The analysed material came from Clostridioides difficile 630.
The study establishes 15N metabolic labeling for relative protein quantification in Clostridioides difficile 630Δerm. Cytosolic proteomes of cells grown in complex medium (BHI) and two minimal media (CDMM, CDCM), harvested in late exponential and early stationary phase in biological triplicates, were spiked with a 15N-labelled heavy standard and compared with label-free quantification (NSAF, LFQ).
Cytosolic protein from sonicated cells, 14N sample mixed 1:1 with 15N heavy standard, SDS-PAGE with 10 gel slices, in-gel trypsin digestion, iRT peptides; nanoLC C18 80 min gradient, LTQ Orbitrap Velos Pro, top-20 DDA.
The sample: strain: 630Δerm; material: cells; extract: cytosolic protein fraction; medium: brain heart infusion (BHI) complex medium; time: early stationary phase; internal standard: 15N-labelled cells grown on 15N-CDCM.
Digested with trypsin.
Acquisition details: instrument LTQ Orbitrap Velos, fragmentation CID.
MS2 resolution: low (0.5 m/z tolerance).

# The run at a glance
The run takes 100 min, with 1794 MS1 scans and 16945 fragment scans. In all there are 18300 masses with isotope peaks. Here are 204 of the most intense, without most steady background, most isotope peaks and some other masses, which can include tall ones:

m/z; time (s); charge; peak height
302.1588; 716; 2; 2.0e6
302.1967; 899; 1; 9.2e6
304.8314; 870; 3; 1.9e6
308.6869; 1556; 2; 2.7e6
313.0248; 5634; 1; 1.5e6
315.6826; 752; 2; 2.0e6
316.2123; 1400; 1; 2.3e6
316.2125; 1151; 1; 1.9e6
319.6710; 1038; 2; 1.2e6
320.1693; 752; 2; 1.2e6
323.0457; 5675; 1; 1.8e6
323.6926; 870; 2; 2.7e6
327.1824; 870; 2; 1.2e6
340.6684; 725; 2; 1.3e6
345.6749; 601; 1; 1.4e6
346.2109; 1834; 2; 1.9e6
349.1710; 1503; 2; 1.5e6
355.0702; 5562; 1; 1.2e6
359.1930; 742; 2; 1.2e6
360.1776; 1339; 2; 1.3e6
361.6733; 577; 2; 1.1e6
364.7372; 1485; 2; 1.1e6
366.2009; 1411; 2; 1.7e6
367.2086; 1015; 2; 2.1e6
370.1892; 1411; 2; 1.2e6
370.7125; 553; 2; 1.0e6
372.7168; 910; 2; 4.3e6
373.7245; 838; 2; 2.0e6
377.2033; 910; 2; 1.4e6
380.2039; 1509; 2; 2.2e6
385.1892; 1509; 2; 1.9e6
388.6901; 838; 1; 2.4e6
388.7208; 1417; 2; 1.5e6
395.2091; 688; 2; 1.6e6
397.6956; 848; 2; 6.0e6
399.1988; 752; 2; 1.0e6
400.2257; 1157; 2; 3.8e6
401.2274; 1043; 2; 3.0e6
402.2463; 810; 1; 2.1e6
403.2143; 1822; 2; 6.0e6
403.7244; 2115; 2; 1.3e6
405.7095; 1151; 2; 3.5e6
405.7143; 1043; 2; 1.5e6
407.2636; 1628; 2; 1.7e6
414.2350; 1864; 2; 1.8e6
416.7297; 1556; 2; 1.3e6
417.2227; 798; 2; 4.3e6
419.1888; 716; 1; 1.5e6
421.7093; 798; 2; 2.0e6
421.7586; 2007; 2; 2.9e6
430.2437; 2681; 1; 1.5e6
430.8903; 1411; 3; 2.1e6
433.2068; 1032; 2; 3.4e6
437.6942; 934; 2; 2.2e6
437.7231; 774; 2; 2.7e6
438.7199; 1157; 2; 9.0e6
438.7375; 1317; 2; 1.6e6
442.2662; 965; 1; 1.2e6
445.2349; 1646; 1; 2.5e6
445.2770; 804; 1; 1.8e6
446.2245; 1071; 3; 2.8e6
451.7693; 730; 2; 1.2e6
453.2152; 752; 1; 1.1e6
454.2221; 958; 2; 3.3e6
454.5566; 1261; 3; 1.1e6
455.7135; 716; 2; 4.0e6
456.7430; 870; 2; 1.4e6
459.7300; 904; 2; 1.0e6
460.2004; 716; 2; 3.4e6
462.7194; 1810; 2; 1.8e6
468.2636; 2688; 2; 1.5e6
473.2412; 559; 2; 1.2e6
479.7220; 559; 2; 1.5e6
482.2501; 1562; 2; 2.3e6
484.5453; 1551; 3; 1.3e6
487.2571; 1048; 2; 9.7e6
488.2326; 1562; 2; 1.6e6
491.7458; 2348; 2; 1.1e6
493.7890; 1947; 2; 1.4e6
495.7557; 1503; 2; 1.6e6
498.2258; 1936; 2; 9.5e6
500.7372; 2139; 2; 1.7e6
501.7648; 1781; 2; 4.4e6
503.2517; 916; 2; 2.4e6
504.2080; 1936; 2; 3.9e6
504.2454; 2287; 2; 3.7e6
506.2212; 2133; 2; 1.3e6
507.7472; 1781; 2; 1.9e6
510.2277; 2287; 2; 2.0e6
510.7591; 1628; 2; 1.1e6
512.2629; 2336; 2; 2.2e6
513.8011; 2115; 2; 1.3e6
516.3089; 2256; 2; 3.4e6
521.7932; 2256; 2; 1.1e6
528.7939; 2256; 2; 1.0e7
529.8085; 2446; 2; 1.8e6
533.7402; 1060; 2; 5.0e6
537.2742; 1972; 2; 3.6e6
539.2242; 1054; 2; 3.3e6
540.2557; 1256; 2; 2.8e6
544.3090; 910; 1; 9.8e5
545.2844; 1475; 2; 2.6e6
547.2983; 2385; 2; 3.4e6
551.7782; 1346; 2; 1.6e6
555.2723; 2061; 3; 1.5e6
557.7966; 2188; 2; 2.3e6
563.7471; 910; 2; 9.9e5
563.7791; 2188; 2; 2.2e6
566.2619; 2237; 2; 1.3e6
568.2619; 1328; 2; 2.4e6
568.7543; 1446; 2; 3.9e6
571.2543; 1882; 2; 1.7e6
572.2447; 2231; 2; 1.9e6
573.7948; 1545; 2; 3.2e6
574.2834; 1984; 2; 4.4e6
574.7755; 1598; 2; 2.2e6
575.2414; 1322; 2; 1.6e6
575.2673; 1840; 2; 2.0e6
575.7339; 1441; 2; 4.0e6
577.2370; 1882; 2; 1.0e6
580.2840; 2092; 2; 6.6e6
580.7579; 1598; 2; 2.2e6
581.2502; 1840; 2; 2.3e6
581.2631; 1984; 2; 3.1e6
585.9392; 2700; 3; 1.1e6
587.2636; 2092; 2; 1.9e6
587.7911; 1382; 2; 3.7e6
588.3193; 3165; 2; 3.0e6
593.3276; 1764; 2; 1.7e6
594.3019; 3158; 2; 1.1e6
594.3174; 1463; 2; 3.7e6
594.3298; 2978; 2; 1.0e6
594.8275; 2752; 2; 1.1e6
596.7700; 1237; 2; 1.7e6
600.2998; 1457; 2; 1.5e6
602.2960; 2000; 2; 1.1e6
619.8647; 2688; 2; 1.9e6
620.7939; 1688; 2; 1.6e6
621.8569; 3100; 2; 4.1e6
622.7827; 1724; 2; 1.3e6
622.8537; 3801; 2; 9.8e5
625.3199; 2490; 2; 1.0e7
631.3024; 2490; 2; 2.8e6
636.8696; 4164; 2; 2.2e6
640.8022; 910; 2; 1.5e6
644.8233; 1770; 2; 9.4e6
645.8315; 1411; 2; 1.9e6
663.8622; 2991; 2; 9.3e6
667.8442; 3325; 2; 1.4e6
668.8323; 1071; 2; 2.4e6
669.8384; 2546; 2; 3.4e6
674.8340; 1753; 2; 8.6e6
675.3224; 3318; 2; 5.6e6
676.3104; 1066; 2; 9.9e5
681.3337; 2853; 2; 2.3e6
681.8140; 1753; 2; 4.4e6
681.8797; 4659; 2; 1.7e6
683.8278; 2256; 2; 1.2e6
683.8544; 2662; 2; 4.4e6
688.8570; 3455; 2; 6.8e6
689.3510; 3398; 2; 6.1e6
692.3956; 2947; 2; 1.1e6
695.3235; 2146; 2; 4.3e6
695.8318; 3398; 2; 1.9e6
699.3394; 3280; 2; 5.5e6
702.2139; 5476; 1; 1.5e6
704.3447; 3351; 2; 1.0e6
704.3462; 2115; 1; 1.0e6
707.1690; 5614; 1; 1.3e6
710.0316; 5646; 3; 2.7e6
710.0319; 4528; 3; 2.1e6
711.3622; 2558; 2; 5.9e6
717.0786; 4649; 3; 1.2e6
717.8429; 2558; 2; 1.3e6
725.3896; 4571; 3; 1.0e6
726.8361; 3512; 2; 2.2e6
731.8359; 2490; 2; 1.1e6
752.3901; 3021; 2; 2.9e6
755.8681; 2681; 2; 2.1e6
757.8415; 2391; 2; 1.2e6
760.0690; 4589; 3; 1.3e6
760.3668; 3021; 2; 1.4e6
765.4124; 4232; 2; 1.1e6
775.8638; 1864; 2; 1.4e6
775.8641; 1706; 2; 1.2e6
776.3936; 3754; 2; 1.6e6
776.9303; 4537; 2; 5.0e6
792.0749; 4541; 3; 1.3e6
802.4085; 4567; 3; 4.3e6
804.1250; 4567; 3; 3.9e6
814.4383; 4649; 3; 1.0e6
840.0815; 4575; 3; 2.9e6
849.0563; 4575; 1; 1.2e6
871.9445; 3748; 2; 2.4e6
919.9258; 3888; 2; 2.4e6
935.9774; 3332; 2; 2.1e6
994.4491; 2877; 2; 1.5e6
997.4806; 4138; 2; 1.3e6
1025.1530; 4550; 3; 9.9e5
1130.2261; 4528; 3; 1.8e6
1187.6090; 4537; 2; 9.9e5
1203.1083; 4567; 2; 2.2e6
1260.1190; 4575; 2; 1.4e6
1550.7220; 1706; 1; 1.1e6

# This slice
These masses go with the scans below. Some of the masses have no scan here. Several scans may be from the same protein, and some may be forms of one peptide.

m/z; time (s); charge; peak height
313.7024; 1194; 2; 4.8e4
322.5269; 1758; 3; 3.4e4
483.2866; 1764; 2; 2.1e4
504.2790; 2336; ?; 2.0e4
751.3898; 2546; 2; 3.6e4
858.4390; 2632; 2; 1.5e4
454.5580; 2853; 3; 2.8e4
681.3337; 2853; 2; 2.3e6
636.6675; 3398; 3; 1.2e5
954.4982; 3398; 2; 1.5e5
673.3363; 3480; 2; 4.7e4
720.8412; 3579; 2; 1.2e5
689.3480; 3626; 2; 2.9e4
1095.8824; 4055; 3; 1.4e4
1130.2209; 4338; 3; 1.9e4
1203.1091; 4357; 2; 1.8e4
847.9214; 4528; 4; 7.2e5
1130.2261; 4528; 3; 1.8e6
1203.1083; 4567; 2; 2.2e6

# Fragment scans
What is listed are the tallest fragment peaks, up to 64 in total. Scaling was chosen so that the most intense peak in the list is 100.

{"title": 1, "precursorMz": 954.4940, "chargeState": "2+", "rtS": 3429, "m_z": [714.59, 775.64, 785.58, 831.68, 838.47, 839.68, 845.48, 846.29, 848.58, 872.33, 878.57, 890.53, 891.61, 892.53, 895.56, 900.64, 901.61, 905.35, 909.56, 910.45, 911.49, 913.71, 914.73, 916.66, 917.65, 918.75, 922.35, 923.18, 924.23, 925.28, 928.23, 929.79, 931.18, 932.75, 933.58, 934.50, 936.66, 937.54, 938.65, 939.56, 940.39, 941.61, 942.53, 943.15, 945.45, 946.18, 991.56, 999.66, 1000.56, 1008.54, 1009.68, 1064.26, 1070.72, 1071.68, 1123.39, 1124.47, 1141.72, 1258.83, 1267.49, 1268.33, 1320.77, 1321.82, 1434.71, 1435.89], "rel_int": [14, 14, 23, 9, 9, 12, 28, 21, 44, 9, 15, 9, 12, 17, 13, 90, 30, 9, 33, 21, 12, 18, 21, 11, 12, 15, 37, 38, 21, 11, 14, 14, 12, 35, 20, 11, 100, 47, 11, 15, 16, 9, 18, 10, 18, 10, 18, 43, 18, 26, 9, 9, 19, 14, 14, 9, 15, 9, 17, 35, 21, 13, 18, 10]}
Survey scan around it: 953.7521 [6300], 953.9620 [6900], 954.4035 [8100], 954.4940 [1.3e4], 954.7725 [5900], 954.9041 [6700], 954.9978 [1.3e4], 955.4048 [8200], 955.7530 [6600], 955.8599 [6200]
Peak assignments: y7 (714.59), y8 (785.58), y9 (900.64), y10 (999.66), y11 (1070.72), y12 (1141.72), y16^2+ (848.58), b7 (838.47), b8 (909.56), b9 (1008.54), b8-NH3 (892.53), b9-NH3 (991.56), y9 13C (901.61), b8 13C (910.45), y10 13C (1000.56), b9 13C (1009.68), y11 13C (1071.68)
Candidates, best first:
  IVNM(+31.99)NYAAVDAGINALVK | 40%
From: Pyruvate:ferredoxin oxidoreductase (pfo, Q183B6), if the peptide is right

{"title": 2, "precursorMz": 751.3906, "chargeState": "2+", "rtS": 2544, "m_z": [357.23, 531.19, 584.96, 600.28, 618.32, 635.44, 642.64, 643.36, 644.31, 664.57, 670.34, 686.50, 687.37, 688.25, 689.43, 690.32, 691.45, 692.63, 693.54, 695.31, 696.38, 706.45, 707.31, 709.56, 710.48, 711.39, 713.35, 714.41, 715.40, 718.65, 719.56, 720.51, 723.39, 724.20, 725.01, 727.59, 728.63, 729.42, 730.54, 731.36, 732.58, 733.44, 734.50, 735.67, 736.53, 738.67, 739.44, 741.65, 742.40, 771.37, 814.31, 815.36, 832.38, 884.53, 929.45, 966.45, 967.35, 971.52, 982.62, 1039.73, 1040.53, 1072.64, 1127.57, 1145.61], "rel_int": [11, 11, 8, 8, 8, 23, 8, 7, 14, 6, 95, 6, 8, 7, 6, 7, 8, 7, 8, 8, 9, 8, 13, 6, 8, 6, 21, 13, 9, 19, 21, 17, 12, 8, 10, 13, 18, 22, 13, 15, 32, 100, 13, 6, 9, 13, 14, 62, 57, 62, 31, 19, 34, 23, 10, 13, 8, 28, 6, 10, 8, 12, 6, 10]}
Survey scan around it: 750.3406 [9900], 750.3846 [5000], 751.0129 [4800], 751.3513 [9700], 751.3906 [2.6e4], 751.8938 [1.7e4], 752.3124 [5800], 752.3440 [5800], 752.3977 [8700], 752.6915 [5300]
Peak assignments: y3 (357.23), y6 (670.34), y7 (771.37), y8 (884.53), y9 (971.52), y10 (1072.64), y12^2+ (644.31), b5 (531.19), b6 (618.32), b7 (731.36), b8 (832.38), b9 (929.45), b11 (1145.61), y11-H2O^2+ (584.96), b6-H2O (600.28), b7-H2O (713.35), b8-H2O (814.31), b11-H2O (1127.57), parent-H2O^2+ (742.40)
Candidates, best first:
  DVTNTSLTPSEPIK | 99%
From: Pyruvate:ferredoxin oxidoreductase (pfo, Q183B6)

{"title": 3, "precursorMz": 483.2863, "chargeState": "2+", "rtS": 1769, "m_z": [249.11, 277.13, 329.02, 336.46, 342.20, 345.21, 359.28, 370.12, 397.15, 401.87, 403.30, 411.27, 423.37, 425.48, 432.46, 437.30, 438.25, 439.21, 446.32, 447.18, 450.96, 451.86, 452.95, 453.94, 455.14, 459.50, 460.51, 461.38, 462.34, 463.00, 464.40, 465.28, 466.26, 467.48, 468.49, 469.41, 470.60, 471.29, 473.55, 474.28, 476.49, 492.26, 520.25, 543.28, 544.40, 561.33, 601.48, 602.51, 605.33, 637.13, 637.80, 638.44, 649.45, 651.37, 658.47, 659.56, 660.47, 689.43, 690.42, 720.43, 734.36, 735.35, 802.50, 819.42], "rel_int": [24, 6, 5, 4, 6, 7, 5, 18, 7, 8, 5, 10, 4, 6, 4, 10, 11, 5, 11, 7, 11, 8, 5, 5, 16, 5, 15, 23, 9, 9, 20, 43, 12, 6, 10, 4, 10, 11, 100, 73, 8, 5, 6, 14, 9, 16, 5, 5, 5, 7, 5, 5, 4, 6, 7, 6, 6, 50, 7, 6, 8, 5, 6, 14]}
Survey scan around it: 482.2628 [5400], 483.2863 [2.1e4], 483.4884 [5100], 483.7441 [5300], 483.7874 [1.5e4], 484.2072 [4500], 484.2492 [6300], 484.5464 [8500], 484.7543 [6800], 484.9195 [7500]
Peak assignments: y3 (359.28), y4 (446.32), y5 (561.33), y6 (689.43), b2 (277.13), b4 (520.25), b6 (720.43), b7 (819.42), y3-NH3 (342.20), y5-H2O (543.28), a2 (249.11), parent-H2O^2+ (474.28), y6 13C (690.42)
Candidates, best first:
  YLKDSIVK | 99%
From: Pyruvate:ferredoxin oxidoreductase (pfo, Q183B6)

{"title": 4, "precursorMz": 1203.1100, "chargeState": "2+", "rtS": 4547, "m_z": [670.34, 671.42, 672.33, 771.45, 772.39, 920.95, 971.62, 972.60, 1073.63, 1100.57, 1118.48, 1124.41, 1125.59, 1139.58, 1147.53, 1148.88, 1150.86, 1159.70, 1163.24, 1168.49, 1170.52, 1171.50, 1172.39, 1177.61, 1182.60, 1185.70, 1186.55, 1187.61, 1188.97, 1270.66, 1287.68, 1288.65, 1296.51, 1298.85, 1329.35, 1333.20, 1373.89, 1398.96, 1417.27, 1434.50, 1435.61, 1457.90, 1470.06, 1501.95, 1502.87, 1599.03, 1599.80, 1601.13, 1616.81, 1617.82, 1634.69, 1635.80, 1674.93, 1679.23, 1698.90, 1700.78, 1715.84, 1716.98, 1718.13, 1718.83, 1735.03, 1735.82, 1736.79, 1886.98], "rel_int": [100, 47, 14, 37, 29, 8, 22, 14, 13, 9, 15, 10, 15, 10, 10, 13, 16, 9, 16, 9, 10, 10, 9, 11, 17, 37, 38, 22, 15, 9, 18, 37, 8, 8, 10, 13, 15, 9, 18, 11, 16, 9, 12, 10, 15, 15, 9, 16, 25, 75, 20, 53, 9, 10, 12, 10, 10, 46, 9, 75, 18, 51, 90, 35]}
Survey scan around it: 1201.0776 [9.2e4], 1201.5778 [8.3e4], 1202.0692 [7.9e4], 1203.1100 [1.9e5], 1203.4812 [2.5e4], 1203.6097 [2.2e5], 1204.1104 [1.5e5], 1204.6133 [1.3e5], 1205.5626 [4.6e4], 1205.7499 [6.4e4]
Peak assignments: y6 (670.34), y7 (771.45), y9 (971.62), y11 (1187.61), y12 (1288.65), y14 (1502.87), y15 (1617.82), y16 (1716.98), y18 (1886.98), b16 (1634.69), b17 (1735.82), y12-H2O (1270.66), b11-NH3 (1100.57), b16-H2O (1616.81), b17-NH3 (1718.83), y6 13C (671.42), y9 13C (972.60), y16 13C (1718.13)
Candidates, best first:
  NGFTVGIVDDVTN(+0.98)TSLTPSEPIK | 30%
From: Pyruvate:ferredoxin oxidoreductase (pfo, Q183B6), if the peptide is right

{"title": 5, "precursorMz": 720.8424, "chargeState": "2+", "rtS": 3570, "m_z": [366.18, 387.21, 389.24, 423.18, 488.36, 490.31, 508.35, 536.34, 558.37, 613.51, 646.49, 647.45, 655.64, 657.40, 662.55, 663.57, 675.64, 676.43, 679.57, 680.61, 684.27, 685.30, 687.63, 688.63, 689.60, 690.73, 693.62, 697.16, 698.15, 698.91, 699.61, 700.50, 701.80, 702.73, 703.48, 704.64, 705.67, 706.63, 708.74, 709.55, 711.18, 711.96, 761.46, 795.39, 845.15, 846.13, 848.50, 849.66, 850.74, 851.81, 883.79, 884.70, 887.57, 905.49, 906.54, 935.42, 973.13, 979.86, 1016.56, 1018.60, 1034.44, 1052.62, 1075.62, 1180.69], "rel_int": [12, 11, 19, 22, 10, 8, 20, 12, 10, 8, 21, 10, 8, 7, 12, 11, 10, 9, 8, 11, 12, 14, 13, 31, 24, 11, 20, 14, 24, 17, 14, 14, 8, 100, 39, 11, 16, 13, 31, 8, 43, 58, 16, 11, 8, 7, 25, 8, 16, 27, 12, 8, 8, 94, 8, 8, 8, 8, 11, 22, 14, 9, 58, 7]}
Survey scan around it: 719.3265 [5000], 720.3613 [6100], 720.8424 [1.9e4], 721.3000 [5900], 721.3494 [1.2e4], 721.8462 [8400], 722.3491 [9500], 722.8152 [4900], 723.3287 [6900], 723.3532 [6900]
Peak assignments: y4 (389.24), y5 (488.36), y7 (646.49), y8 (761.46), y9 (848.50), y10 (905.49), y11 (1018.60), y12 (1075.62), b2 (366.18), b3 (423.18), b4 (536.34), b7 (795.39), b10 (1052.62), b12 (1180.69), b9-H2O (935.42), b10-H2O (1034.44), a4 (508.35), parent-H2O^2+ (711.96), y7 13C (647.45), y9 13C (849.66), y10 13C (906.54)
Candidates, best first:
  FW(+31.99)GLGSDGTVGANK | 90%
From: Pyruvate:ferredoxin oxidoreductase (pfo, Q183B6)

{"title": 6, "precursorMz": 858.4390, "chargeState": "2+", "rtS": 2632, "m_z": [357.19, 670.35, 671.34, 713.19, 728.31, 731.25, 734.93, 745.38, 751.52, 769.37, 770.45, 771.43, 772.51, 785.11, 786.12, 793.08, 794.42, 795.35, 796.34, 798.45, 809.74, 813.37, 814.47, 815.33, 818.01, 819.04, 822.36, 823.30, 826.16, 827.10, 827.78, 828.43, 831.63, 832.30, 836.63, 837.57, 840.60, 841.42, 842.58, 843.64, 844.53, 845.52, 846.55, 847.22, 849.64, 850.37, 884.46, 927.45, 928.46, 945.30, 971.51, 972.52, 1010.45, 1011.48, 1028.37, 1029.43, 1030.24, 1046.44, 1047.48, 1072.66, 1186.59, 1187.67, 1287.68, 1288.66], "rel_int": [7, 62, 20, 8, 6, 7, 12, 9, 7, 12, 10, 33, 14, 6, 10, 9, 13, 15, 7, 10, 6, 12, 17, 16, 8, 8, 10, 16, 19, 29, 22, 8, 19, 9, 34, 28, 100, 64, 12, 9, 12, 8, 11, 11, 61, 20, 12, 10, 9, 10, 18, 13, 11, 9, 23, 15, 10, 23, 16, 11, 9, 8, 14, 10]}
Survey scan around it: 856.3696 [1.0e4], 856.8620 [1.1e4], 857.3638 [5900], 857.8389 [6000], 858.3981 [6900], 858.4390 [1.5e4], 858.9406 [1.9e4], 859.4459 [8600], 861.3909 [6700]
Compared with scan 2, the neutral mass is about 214.10 Da heavier. Shared peaks include scan 2's y3, y6, y7, y8, y9 and y10. Moved by the same mass, divided by the ion's charge: that scan's b5 to 745.38 (b7 here), b6 to 832.30 (b8 here), b7 to 945.30 (b9 here), b8 to 1046.44 (b10 here), y12^2+ to 751.52 (y14^2+ here).
Peak assignments: y3 (357.19), y6 (670.35), y7 (771.43), y8 (884.46), y9 (971.51), y10 (1072.66), y11 (1186.59), y12 (1287.68), y14^2+ (751.52), b7 (745.38), b8 (832.30), b9 (945.30), b10 (1046.44), b7-NH3 (728.31), b9-H2O (927.45), b10-H2O (1028.37), parent-H2O^2+ (849.64), y6 13C (671.34), y7 13C (772.51), y9 13C (972.52), b10 13C (1047.48), y11 13C (1187.67), y12 13C (1288.66)
Candidates, best first:
  VDDVTNTSLTPSEPIK | 99%
From: Pyruvate:ferredoxin oxidoreductase (pfo, Q183B6)

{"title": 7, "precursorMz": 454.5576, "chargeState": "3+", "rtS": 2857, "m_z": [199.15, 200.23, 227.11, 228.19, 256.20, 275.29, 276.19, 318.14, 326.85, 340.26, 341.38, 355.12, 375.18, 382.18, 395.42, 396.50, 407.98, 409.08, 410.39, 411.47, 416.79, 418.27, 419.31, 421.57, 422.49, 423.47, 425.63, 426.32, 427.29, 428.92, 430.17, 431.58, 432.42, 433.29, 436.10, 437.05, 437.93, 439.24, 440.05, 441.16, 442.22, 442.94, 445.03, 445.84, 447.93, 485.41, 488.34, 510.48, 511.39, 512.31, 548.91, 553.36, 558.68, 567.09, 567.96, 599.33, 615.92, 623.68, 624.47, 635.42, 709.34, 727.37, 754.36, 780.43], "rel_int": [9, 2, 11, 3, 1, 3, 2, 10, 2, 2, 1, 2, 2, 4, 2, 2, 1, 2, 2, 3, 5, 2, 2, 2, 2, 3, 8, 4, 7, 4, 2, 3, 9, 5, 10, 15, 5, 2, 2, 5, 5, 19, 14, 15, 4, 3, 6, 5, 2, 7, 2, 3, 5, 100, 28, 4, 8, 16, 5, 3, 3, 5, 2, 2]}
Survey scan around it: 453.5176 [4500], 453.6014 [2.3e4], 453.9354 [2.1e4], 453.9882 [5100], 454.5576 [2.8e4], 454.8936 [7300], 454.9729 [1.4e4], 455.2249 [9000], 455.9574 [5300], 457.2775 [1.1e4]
Peak assignments: y3 (441.16), y4 (512.31), y6 (727.37), b3 (375.18), b4 (488.34), b5 (635.42), b5^2+ (318.14)
Candidates, best first:
  INM(+15.99)IM(+15.99)QSAFFK | 99%
From: Pyruvate:ferredoxin oxidoreductase (pfo, Q183B6)

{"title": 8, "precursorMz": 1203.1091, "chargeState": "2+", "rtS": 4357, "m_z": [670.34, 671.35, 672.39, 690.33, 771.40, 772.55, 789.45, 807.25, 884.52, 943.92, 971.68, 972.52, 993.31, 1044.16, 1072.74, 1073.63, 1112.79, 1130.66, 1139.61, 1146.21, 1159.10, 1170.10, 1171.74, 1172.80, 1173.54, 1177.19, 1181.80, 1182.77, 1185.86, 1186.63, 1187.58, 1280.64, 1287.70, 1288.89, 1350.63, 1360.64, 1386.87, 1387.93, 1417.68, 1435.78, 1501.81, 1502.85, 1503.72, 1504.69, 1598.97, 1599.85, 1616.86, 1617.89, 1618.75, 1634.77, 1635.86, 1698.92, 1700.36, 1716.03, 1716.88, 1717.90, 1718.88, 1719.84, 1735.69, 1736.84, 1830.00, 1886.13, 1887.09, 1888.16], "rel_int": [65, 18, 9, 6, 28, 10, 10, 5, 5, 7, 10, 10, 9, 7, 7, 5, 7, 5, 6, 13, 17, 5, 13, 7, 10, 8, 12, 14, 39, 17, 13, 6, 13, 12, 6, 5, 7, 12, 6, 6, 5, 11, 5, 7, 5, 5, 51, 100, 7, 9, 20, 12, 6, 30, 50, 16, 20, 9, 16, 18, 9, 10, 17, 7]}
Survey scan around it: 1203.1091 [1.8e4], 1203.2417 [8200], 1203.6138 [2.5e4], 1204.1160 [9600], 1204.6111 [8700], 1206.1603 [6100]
Peak assignments: -
Candidates, best first: unknown

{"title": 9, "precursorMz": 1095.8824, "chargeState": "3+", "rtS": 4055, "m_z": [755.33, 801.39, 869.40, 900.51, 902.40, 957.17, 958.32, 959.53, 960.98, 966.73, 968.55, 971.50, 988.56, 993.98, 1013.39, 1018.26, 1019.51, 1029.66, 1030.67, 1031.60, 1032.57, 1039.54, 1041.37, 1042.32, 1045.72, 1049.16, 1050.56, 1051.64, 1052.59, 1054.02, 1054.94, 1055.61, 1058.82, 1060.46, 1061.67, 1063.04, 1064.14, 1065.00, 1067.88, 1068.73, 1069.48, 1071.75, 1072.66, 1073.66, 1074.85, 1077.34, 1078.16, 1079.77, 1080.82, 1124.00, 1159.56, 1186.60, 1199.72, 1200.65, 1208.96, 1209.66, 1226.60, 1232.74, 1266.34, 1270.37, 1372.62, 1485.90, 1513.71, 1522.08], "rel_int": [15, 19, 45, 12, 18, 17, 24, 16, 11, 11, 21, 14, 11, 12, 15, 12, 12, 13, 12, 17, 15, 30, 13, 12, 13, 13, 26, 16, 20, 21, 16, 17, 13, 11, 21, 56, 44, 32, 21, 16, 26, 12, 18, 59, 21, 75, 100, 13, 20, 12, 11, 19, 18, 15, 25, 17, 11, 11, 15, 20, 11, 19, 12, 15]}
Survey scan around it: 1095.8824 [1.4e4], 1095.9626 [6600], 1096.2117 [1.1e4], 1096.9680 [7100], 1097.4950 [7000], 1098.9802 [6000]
Peak assignments: y7 (755.33), y8 (869.40), y9 (968.55), y10 (1039.54), y11 (1186.60), b18^2+ (1050.56), b19^2+ (1124.00), b20^2+ (1159.56), b22^2+ (1266.34), b24^2+ (1372.62)
Candidates, best first:
  LVM(+15.99)KPIDTQLDTELDNWAFAVNPDEVAPK | 90%
From: Pyruvate:ferredoxin oxidoreductase (pfo, Q183B6)

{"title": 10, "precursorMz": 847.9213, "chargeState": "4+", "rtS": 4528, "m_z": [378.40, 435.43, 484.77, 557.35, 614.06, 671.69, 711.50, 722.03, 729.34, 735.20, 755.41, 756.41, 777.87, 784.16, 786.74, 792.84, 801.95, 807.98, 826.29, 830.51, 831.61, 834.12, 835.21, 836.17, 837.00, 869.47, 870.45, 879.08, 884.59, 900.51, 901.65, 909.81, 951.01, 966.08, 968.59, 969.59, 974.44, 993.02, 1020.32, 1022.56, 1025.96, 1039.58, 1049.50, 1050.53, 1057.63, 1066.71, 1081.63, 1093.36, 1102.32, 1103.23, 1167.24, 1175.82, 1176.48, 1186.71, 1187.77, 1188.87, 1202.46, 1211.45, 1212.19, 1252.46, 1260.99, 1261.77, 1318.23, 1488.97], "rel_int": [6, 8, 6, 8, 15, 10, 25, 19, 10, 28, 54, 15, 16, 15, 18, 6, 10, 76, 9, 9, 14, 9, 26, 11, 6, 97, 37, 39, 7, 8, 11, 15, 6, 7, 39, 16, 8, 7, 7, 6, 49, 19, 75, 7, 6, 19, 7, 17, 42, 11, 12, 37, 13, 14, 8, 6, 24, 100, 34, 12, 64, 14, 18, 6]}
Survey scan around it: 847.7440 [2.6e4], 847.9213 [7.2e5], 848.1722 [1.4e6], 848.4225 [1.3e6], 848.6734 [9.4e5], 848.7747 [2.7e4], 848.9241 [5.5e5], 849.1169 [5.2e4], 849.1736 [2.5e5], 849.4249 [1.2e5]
Peak assignments: y7 (755.41), y7^2+ (378.40), y8 (869.47), y8^2+ (435.43), y9 (968.59), y9^2+ (484.77), y10 (1039.58), y11 (1186.71), y16^2+ (909.81), y17^2+ (974.44), b8 (884.59), b10^2+ (557.35), b11^2+ (614.06), b12^2+ (671.69), b13^2+ (722.03), b14^2+ (786.74), b18^2+ (1066.71), b19^2+ (1102.32), b20^2+ (1175.82), b21^2+ (1211.45), b22^2+ (1260.99), y10-NH3 (1022.56), b15-H2O^2+ (834.12), b18-H2O^2+ (1057.63), y7 13C (756.41), y8 13C (870.45), y9 13C (969.59), y11 13C (1187.77)
Candidates, best first:
  ALVM(+15.99)KPIDTQLDTELDNW(+31.99)AFAVNPDEVAPK | 35%
From: Pyruvate:ferredoxin oxidoreductase (pfo, Q183B6), if the peptide is right

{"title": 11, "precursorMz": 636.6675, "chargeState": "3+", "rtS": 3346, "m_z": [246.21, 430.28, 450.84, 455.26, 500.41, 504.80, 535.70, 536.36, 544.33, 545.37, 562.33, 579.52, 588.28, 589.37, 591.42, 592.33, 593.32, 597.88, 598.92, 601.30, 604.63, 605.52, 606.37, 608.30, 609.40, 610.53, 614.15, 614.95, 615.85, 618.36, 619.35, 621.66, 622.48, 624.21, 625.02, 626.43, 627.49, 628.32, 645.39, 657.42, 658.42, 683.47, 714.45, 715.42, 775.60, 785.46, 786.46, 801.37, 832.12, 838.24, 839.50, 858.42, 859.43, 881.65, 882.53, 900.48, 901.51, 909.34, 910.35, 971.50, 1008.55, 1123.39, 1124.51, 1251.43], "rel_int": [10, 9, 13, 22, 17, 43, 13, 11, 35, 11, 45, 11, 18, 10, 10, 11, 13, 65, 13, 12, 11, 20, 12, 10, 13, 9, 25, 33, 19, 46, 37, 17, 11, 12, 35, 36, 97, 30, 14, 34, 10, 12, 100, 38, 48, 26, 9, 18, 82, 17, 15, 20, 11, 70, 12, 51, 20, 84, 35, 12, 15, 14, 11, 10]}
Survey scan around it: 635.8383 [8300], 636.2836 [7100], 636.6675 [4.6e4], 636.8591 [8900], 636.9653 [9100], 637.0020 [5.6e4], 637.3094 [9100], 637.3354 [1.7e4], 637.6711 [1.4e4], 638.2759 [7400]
Peak assignments: -
Candidates, best first: none found

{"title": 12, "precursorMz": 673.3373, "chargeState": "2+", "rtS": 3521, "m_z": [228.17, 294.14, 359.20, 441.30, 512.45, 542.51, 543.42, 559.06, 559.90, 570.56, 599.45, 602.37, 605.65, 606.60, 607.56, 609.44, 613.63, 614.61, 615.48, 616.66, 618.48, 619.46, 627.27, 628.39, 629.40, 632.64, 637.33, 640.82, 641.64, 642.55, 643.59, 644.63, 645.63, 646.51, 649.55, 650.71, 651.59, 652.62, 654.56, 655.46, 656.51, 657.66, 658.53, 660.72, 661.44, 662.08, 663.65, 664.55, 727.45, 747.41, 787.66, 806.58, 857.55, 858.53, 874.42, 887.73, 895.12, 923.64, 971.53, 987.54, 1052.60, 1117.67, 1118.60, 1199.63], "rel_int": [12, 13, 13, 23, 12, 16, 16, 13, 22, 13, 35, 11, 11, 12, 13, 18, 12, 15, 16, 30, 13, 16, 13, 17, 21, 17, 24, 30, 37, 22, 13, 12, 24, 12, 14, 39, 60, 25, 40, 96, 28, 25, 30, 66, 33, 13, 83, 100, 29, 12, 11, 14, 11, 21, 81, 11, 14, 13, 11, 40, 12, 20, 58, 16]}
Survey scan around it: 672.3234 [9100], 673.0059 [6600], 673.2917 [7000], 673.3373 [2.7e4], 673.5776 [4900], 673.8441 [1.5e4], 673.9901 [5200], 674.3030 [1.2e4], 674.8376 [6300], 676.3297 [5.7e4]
Compared with scan 7, this peptide measures about 15.99 Da lighter. The peaks in common include scan 7's y3, y4 and y6. Moved by the same mass: scan 7's b3 to 359.20, b5 to 619.46.
Peak assignments: y2 (294.14), y3 (441.30), y4 (512.45), y5 (599.45), y6 (727.45), y7 (874.42), y8 (987.54), y9 (1118.60), y9^2+ (559.90), y10^2+ (616.66), b2 (228.17), b3 (359.20), b5 (619.46), b6 (747.41), b9 (1052.60), b10 (1199.63), b5-NH3 (602.37), parent-H2O^2+ (664.55)
Candidates, best first:
  INMIM(+15.99)QSAFFK | 99%
From: Pyruvate:ferredoxin oxidoreductase (pfo, Q183B6)

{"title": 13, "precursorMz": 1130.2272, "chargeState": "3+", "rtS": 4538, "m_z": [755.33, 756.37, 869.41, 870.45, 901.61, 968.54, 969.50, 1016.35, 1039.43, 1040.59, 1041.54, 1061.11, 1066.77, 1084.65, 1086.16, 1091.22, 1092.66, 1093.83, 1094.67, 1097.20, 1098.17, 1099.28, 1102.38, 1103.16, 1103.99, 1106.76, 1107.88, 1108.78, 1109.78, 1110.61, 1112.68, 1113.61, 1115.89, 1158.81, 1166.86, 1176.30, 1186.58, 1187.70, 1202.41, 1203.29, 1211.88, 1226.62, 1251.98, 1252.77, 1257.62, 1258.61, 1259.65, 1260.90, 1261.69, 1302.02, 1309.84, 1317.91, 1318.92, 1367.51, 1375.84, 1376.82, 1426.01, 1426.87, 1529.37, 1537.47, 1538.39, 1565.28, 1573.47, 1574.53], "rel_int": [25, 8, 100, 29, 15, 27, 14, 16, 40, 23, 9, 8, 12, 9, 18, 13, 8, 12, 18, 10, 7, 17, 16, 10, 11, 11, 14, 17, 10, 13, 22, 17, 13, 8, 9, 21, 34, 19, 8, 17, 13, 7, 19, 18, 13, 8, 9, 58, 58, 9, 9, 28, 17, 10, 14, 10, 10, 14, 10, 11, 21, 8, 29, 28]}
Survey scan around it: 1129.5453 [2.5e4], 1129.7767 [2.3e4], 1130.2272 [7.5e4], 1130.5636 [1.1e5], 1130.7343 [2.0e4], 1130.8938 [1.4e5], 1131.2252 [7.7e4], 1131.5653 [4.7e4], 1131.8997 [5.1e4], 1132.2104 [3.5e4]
Peak assignments: y7 (755.33), y8 (869.41), y10 (1039.43), y11 (1186.58), y12 (1257.62), b11 (1226.62), b18^2+ (1066.77), b22^2+ (1260.90), b23^2+ (1317.91), b28^2+ (1573.47), y9 or b9-NH3 (968.54), y7 13C (756.37), y8 13C (870.45), y10 13C (1040.59), y11 13C (1187.70), y12 13C (1258.61)
Candidates, best first:
  ALVM(+15.99)KPIDTQLDTELDNW(+31.99)AFAVNPDEVAPK | 35%
From: Pyruvate:ferredoxin oxidoreductase (pfo, Q183B6), if the peptide is right

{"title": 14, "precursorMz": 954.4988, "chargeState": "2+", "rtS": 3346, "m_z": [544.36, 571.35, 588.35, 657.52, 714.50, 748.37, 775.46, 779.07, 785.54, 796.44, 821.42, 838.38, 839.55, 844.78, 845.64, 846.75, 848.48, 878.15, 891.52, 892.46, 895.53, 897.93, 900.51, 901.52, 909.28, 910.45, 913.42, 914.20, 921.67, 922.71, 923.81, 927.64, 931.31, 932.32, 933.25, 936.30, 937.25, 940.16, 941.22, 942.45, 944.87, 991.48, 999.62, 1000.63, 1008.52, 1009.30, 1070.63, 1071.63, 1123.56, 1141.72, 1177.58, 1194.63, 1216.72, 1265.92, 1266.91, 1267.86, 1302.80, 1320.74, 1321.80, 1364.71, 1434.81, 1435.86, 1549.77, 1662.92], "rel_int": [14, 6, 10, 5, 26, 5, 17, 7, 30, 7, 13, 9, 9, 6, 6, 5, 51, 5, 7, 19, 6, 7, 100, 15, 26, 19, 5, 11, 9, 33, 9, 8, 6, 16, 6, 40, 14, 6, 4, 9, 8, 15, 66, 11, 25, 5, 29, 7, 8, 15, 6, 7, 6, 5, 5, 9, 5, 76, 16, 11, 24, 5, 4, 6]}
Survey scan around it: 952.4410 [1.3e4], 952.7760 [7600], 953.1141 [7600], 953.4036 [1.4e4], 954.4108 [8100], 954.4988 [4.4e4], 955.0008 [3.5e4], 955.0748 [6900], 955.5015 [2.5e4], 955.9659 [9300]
Peak assignments: y5 (544.36), y6 (657.52), y7 (714.50), y8 (785.54), y9 (900.51), y10 (999.62), y11 (1070.63), y12 (1141.72), y12^2+ (571.35), y16^2+ (848.48), y17^2+ (897.93), b7 (838.38), b9 (1008.52), b10 (1123.56), b11 (1194.63), b13 (1364.71), b15 (1549.77), b16 (1662.92), y16-H2O^2+ (839.55), b7-NH3 (821.42), b8-H2O (891.52), b8-NH3 (892.46), b9-NH3 (991.48), b11-NH3 (1177.58), y9 13C (901.52), y10 13C (1000.63), y11 13C (1071.63)
Candidates, best first:
  IVNM(+31.99)NYAAVDAGINALVK | 85%
From: Pyruvate:ferredoxin oxidoreductase (pfo, Q183B6)

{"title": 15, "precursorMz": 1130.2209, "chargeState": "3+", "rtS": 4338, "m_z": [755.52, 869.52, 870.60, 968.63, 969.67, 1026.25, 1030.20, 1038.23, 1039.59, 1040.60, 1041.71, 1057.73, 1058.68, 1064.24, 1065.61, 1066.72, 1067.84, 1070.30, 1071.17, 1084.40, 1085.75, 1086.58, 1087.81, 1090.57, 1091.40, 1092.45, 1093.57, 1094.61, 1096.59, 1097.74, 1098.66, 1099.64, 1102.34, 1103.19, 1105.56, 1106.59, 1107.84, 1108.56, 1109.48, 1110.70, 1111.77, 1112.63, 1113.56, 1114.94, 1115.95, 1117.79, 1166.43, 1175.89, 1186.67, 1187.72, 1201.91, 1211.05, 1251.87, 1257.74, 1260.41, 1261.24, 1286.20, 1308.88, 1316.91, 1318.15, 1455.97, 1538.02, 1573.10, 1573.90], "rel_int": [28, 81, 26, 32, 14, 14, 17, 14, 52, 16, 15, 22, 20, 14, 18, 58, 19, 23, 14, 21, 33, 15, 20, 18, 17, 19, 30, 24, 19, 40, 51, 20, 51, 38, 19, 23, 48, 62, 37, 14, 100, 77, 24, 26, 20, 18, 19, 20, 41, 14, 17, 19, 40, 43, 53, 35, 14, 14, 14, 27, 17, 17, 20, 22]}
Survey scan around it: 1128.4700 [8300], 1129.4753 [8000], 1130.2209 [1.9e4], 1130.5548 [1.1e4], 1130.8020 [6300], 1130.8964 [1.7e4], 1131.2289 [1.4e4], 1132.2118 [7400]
Peak assignments: y7 (755.52), y8 (869.52), y9 (968.63), y10 (1039.59), y11 (1186.67), y12 (1257.74), b18^2+ (1066.72), b19^2+ (1102.34), b20^2+ (1175.89), b27^2+ (1538.02), b18-H2O^2+ (1057.73), b22-H2O^2+ (1251.87), b23-H2O^2+ (1308.88), y8 13C (870.60), y9 13C (969.67), y10 13C (1040.60), y11 13C (1187.72)
Candidates, best first:
  ALVM(+15.99)KPIDTQLDTELDNW(+31.99)AFAVNPDEVAPK | 35%
From: Pyruvate:ferredoxin oxidoreductase (pfo, Q183B6), if the peptide is right

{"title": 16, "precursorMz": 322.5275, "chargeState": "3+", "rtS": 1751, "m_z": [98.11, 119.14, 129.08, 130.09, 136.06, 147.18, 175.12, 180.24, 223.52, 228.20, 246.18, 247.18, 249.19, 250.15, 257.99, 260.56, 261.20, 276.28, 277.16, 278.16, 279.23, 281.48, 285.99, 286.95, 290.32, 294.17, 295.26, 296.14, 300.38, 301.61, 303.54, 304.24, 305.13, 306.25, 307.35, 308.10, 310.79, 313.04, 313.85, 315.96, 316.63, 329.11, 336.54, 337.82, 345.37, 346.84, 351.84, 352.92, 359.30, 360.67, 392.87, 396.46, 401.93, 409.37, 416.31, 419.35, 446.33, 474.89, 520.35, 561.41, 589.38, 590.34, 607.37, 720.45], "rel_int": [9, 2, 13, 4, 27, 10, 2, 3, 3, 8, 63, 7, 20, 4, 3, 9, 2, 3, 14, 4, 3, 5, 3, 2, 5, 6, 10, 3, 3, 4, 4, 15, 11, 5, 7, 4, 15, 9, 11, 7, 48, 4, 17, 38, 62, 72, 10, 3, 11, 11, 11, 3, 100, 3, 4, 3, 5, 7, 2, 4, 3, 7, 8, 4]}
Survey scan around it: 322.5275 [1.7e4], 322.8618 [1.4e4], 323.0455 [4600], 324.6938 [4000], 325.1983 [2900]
Same neutral mass as scan 3, at another charge and at about the same time. The peaks in common include scan 3's b2, b4, b6, y3, y4 and y5.
Peak assignments: y1 (147.18), y2 (246.18), y3 (359.30), y4 (446.33), y5 (561.41), y6^2+ (345.37), y7^2+ (401.93), b2 (277.16), b4 (520.35), b4^2+ (260.56), b5 (607.37), b5^2+ (304.24), b6 (720.45), b6^2+ (360.67), y1-H2O (129.08), y2-H2O (228.20), y7-H2O^2+ (392.87), b5-H2O (589.38), b5-H2O^2+ (295.26), b6-H2O^2+ (351.84), a2 (249.19), parent-H2O^3+ (316.63), Y immonium (136.06)
Candidates, best first:
  YLKDSIVK | 99%
From: Pyruvate:ferredoxin oxidoreductase (pfo, Q183B6)

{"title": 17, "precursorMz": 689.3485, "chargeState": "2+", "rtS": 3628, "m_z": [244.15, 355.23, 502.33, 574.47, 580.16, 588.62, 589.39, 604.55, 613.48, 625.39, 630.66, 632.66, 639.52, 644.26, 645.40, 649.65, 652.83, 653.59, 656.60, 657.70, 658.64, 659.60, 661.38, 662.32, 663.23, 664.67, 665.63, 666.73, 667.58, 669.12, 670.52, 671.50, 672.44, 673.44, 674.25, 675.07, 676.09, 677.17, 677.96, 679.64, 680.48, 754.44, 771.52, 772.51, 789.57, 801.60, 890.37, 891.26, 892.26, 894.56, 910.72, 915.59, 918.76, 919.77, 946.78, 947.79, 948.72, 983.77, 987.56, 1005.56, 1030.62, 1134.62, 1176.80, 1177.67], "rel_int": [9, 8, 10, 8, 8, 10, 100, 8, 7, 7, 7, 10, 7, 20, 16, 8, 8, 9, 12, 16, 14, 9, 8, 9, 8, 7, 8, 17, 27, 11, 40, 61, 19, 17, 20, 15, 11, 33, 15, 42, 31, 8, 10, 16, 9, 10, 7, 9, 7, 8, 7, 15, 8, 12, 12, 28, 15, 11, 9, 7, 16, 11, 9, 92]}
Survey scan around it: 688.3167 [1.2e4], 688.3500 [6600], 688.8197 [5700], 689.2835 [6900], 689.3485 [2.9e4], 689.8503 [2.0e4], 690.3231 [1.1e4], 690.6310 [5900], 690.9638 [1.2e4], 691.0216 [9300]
Peak assignments: y2 (244.15), y4 (502.33), y5 (589.39), y7 (801.60), y8 (915.59), y9 (1030.62), y10 (1177.67), b7 (789.57), b9 (1005.56), b10 (1134.62), y3-H2O (355.23), y6-NH3 (671.50), b7-H2O (771.52), b7-NH3 (772.51), b9-H2O (987.56)
Candidates, best first:
  TVFDNLVSEQ(+0.98)PK | 99%
From: Pyruvate:ferredoxin oxidoreductase (pfo, Q183B6)

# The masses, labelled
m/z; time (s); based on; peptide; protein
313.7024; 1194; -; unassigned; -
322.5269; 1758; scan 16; YLKDSIVK; pfo
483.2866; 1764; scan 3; YLKDSIVK; pfo
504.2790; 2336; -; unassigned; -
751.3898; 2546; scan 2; DVTNTSLTPSEPIK; pfo
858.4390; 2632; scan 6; VDDVTNTSLTPSEPIK; pfo
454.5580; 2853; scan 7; INM(+15.99)IM(+15.99)QSAFFK; pfo
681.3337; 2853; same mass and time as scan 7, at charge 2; INM(+15.99)IM(+15.99)QSAFFK; pfo
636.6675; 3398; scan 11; unassigned; -
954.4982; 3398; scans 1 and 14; IVNM(+31.99)NYAAVDAGINALVK; pfo
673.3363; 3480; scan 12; INMIM(+15.99)QSAFFK; pfo
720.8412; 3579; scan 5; FW(+31.99)GLGSDGTVGANK; pfo
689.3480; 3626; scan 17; TVFDNLVSEQ(+0.98)PK; pfo
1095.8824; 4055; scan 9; LVM(+15.99)KPIDTQLDTELDNWAFAVNPDEVAPK; pfo
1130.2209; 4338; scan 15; ALVM(+15.99)KPIDTQLDTELDNW(+31.99)AFAVNPDEVAPK (only a guess); pfo, if the peptide is right
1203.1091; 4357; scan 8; unassigned; -
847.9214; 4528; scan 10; ALVM(+15.99)KPIDTQLDTELDNW(+31.99)AFAVNPDEVAPK (only a guess); pfo, if the peptide is right
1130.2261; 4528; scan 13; ALVM(+15.99)KPIDTQLDTELDNW(+31.99)AFAVNPDEVAPK (only a guess); pfo, if the peptide is right
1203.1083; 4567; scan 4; NGFTVGIVDDVTN(+0.98)TSLTPSEPIK (only a guess); pfo, if the peptide is right

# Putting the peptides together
- Scans 2, 3, 5, 6, 7, 9, 12, 14, 16 and 17: 8 peptides of Pyruvate:ferredoxin oxidoreductase (pfo, Q183B6). These scans cover residues 376-387, 395-410, 421-434, 557-567, 580-587, 596-613 and 762-790 of its 1179 residues. Scans 1, 4, 10, 13 and 15 may belong here too.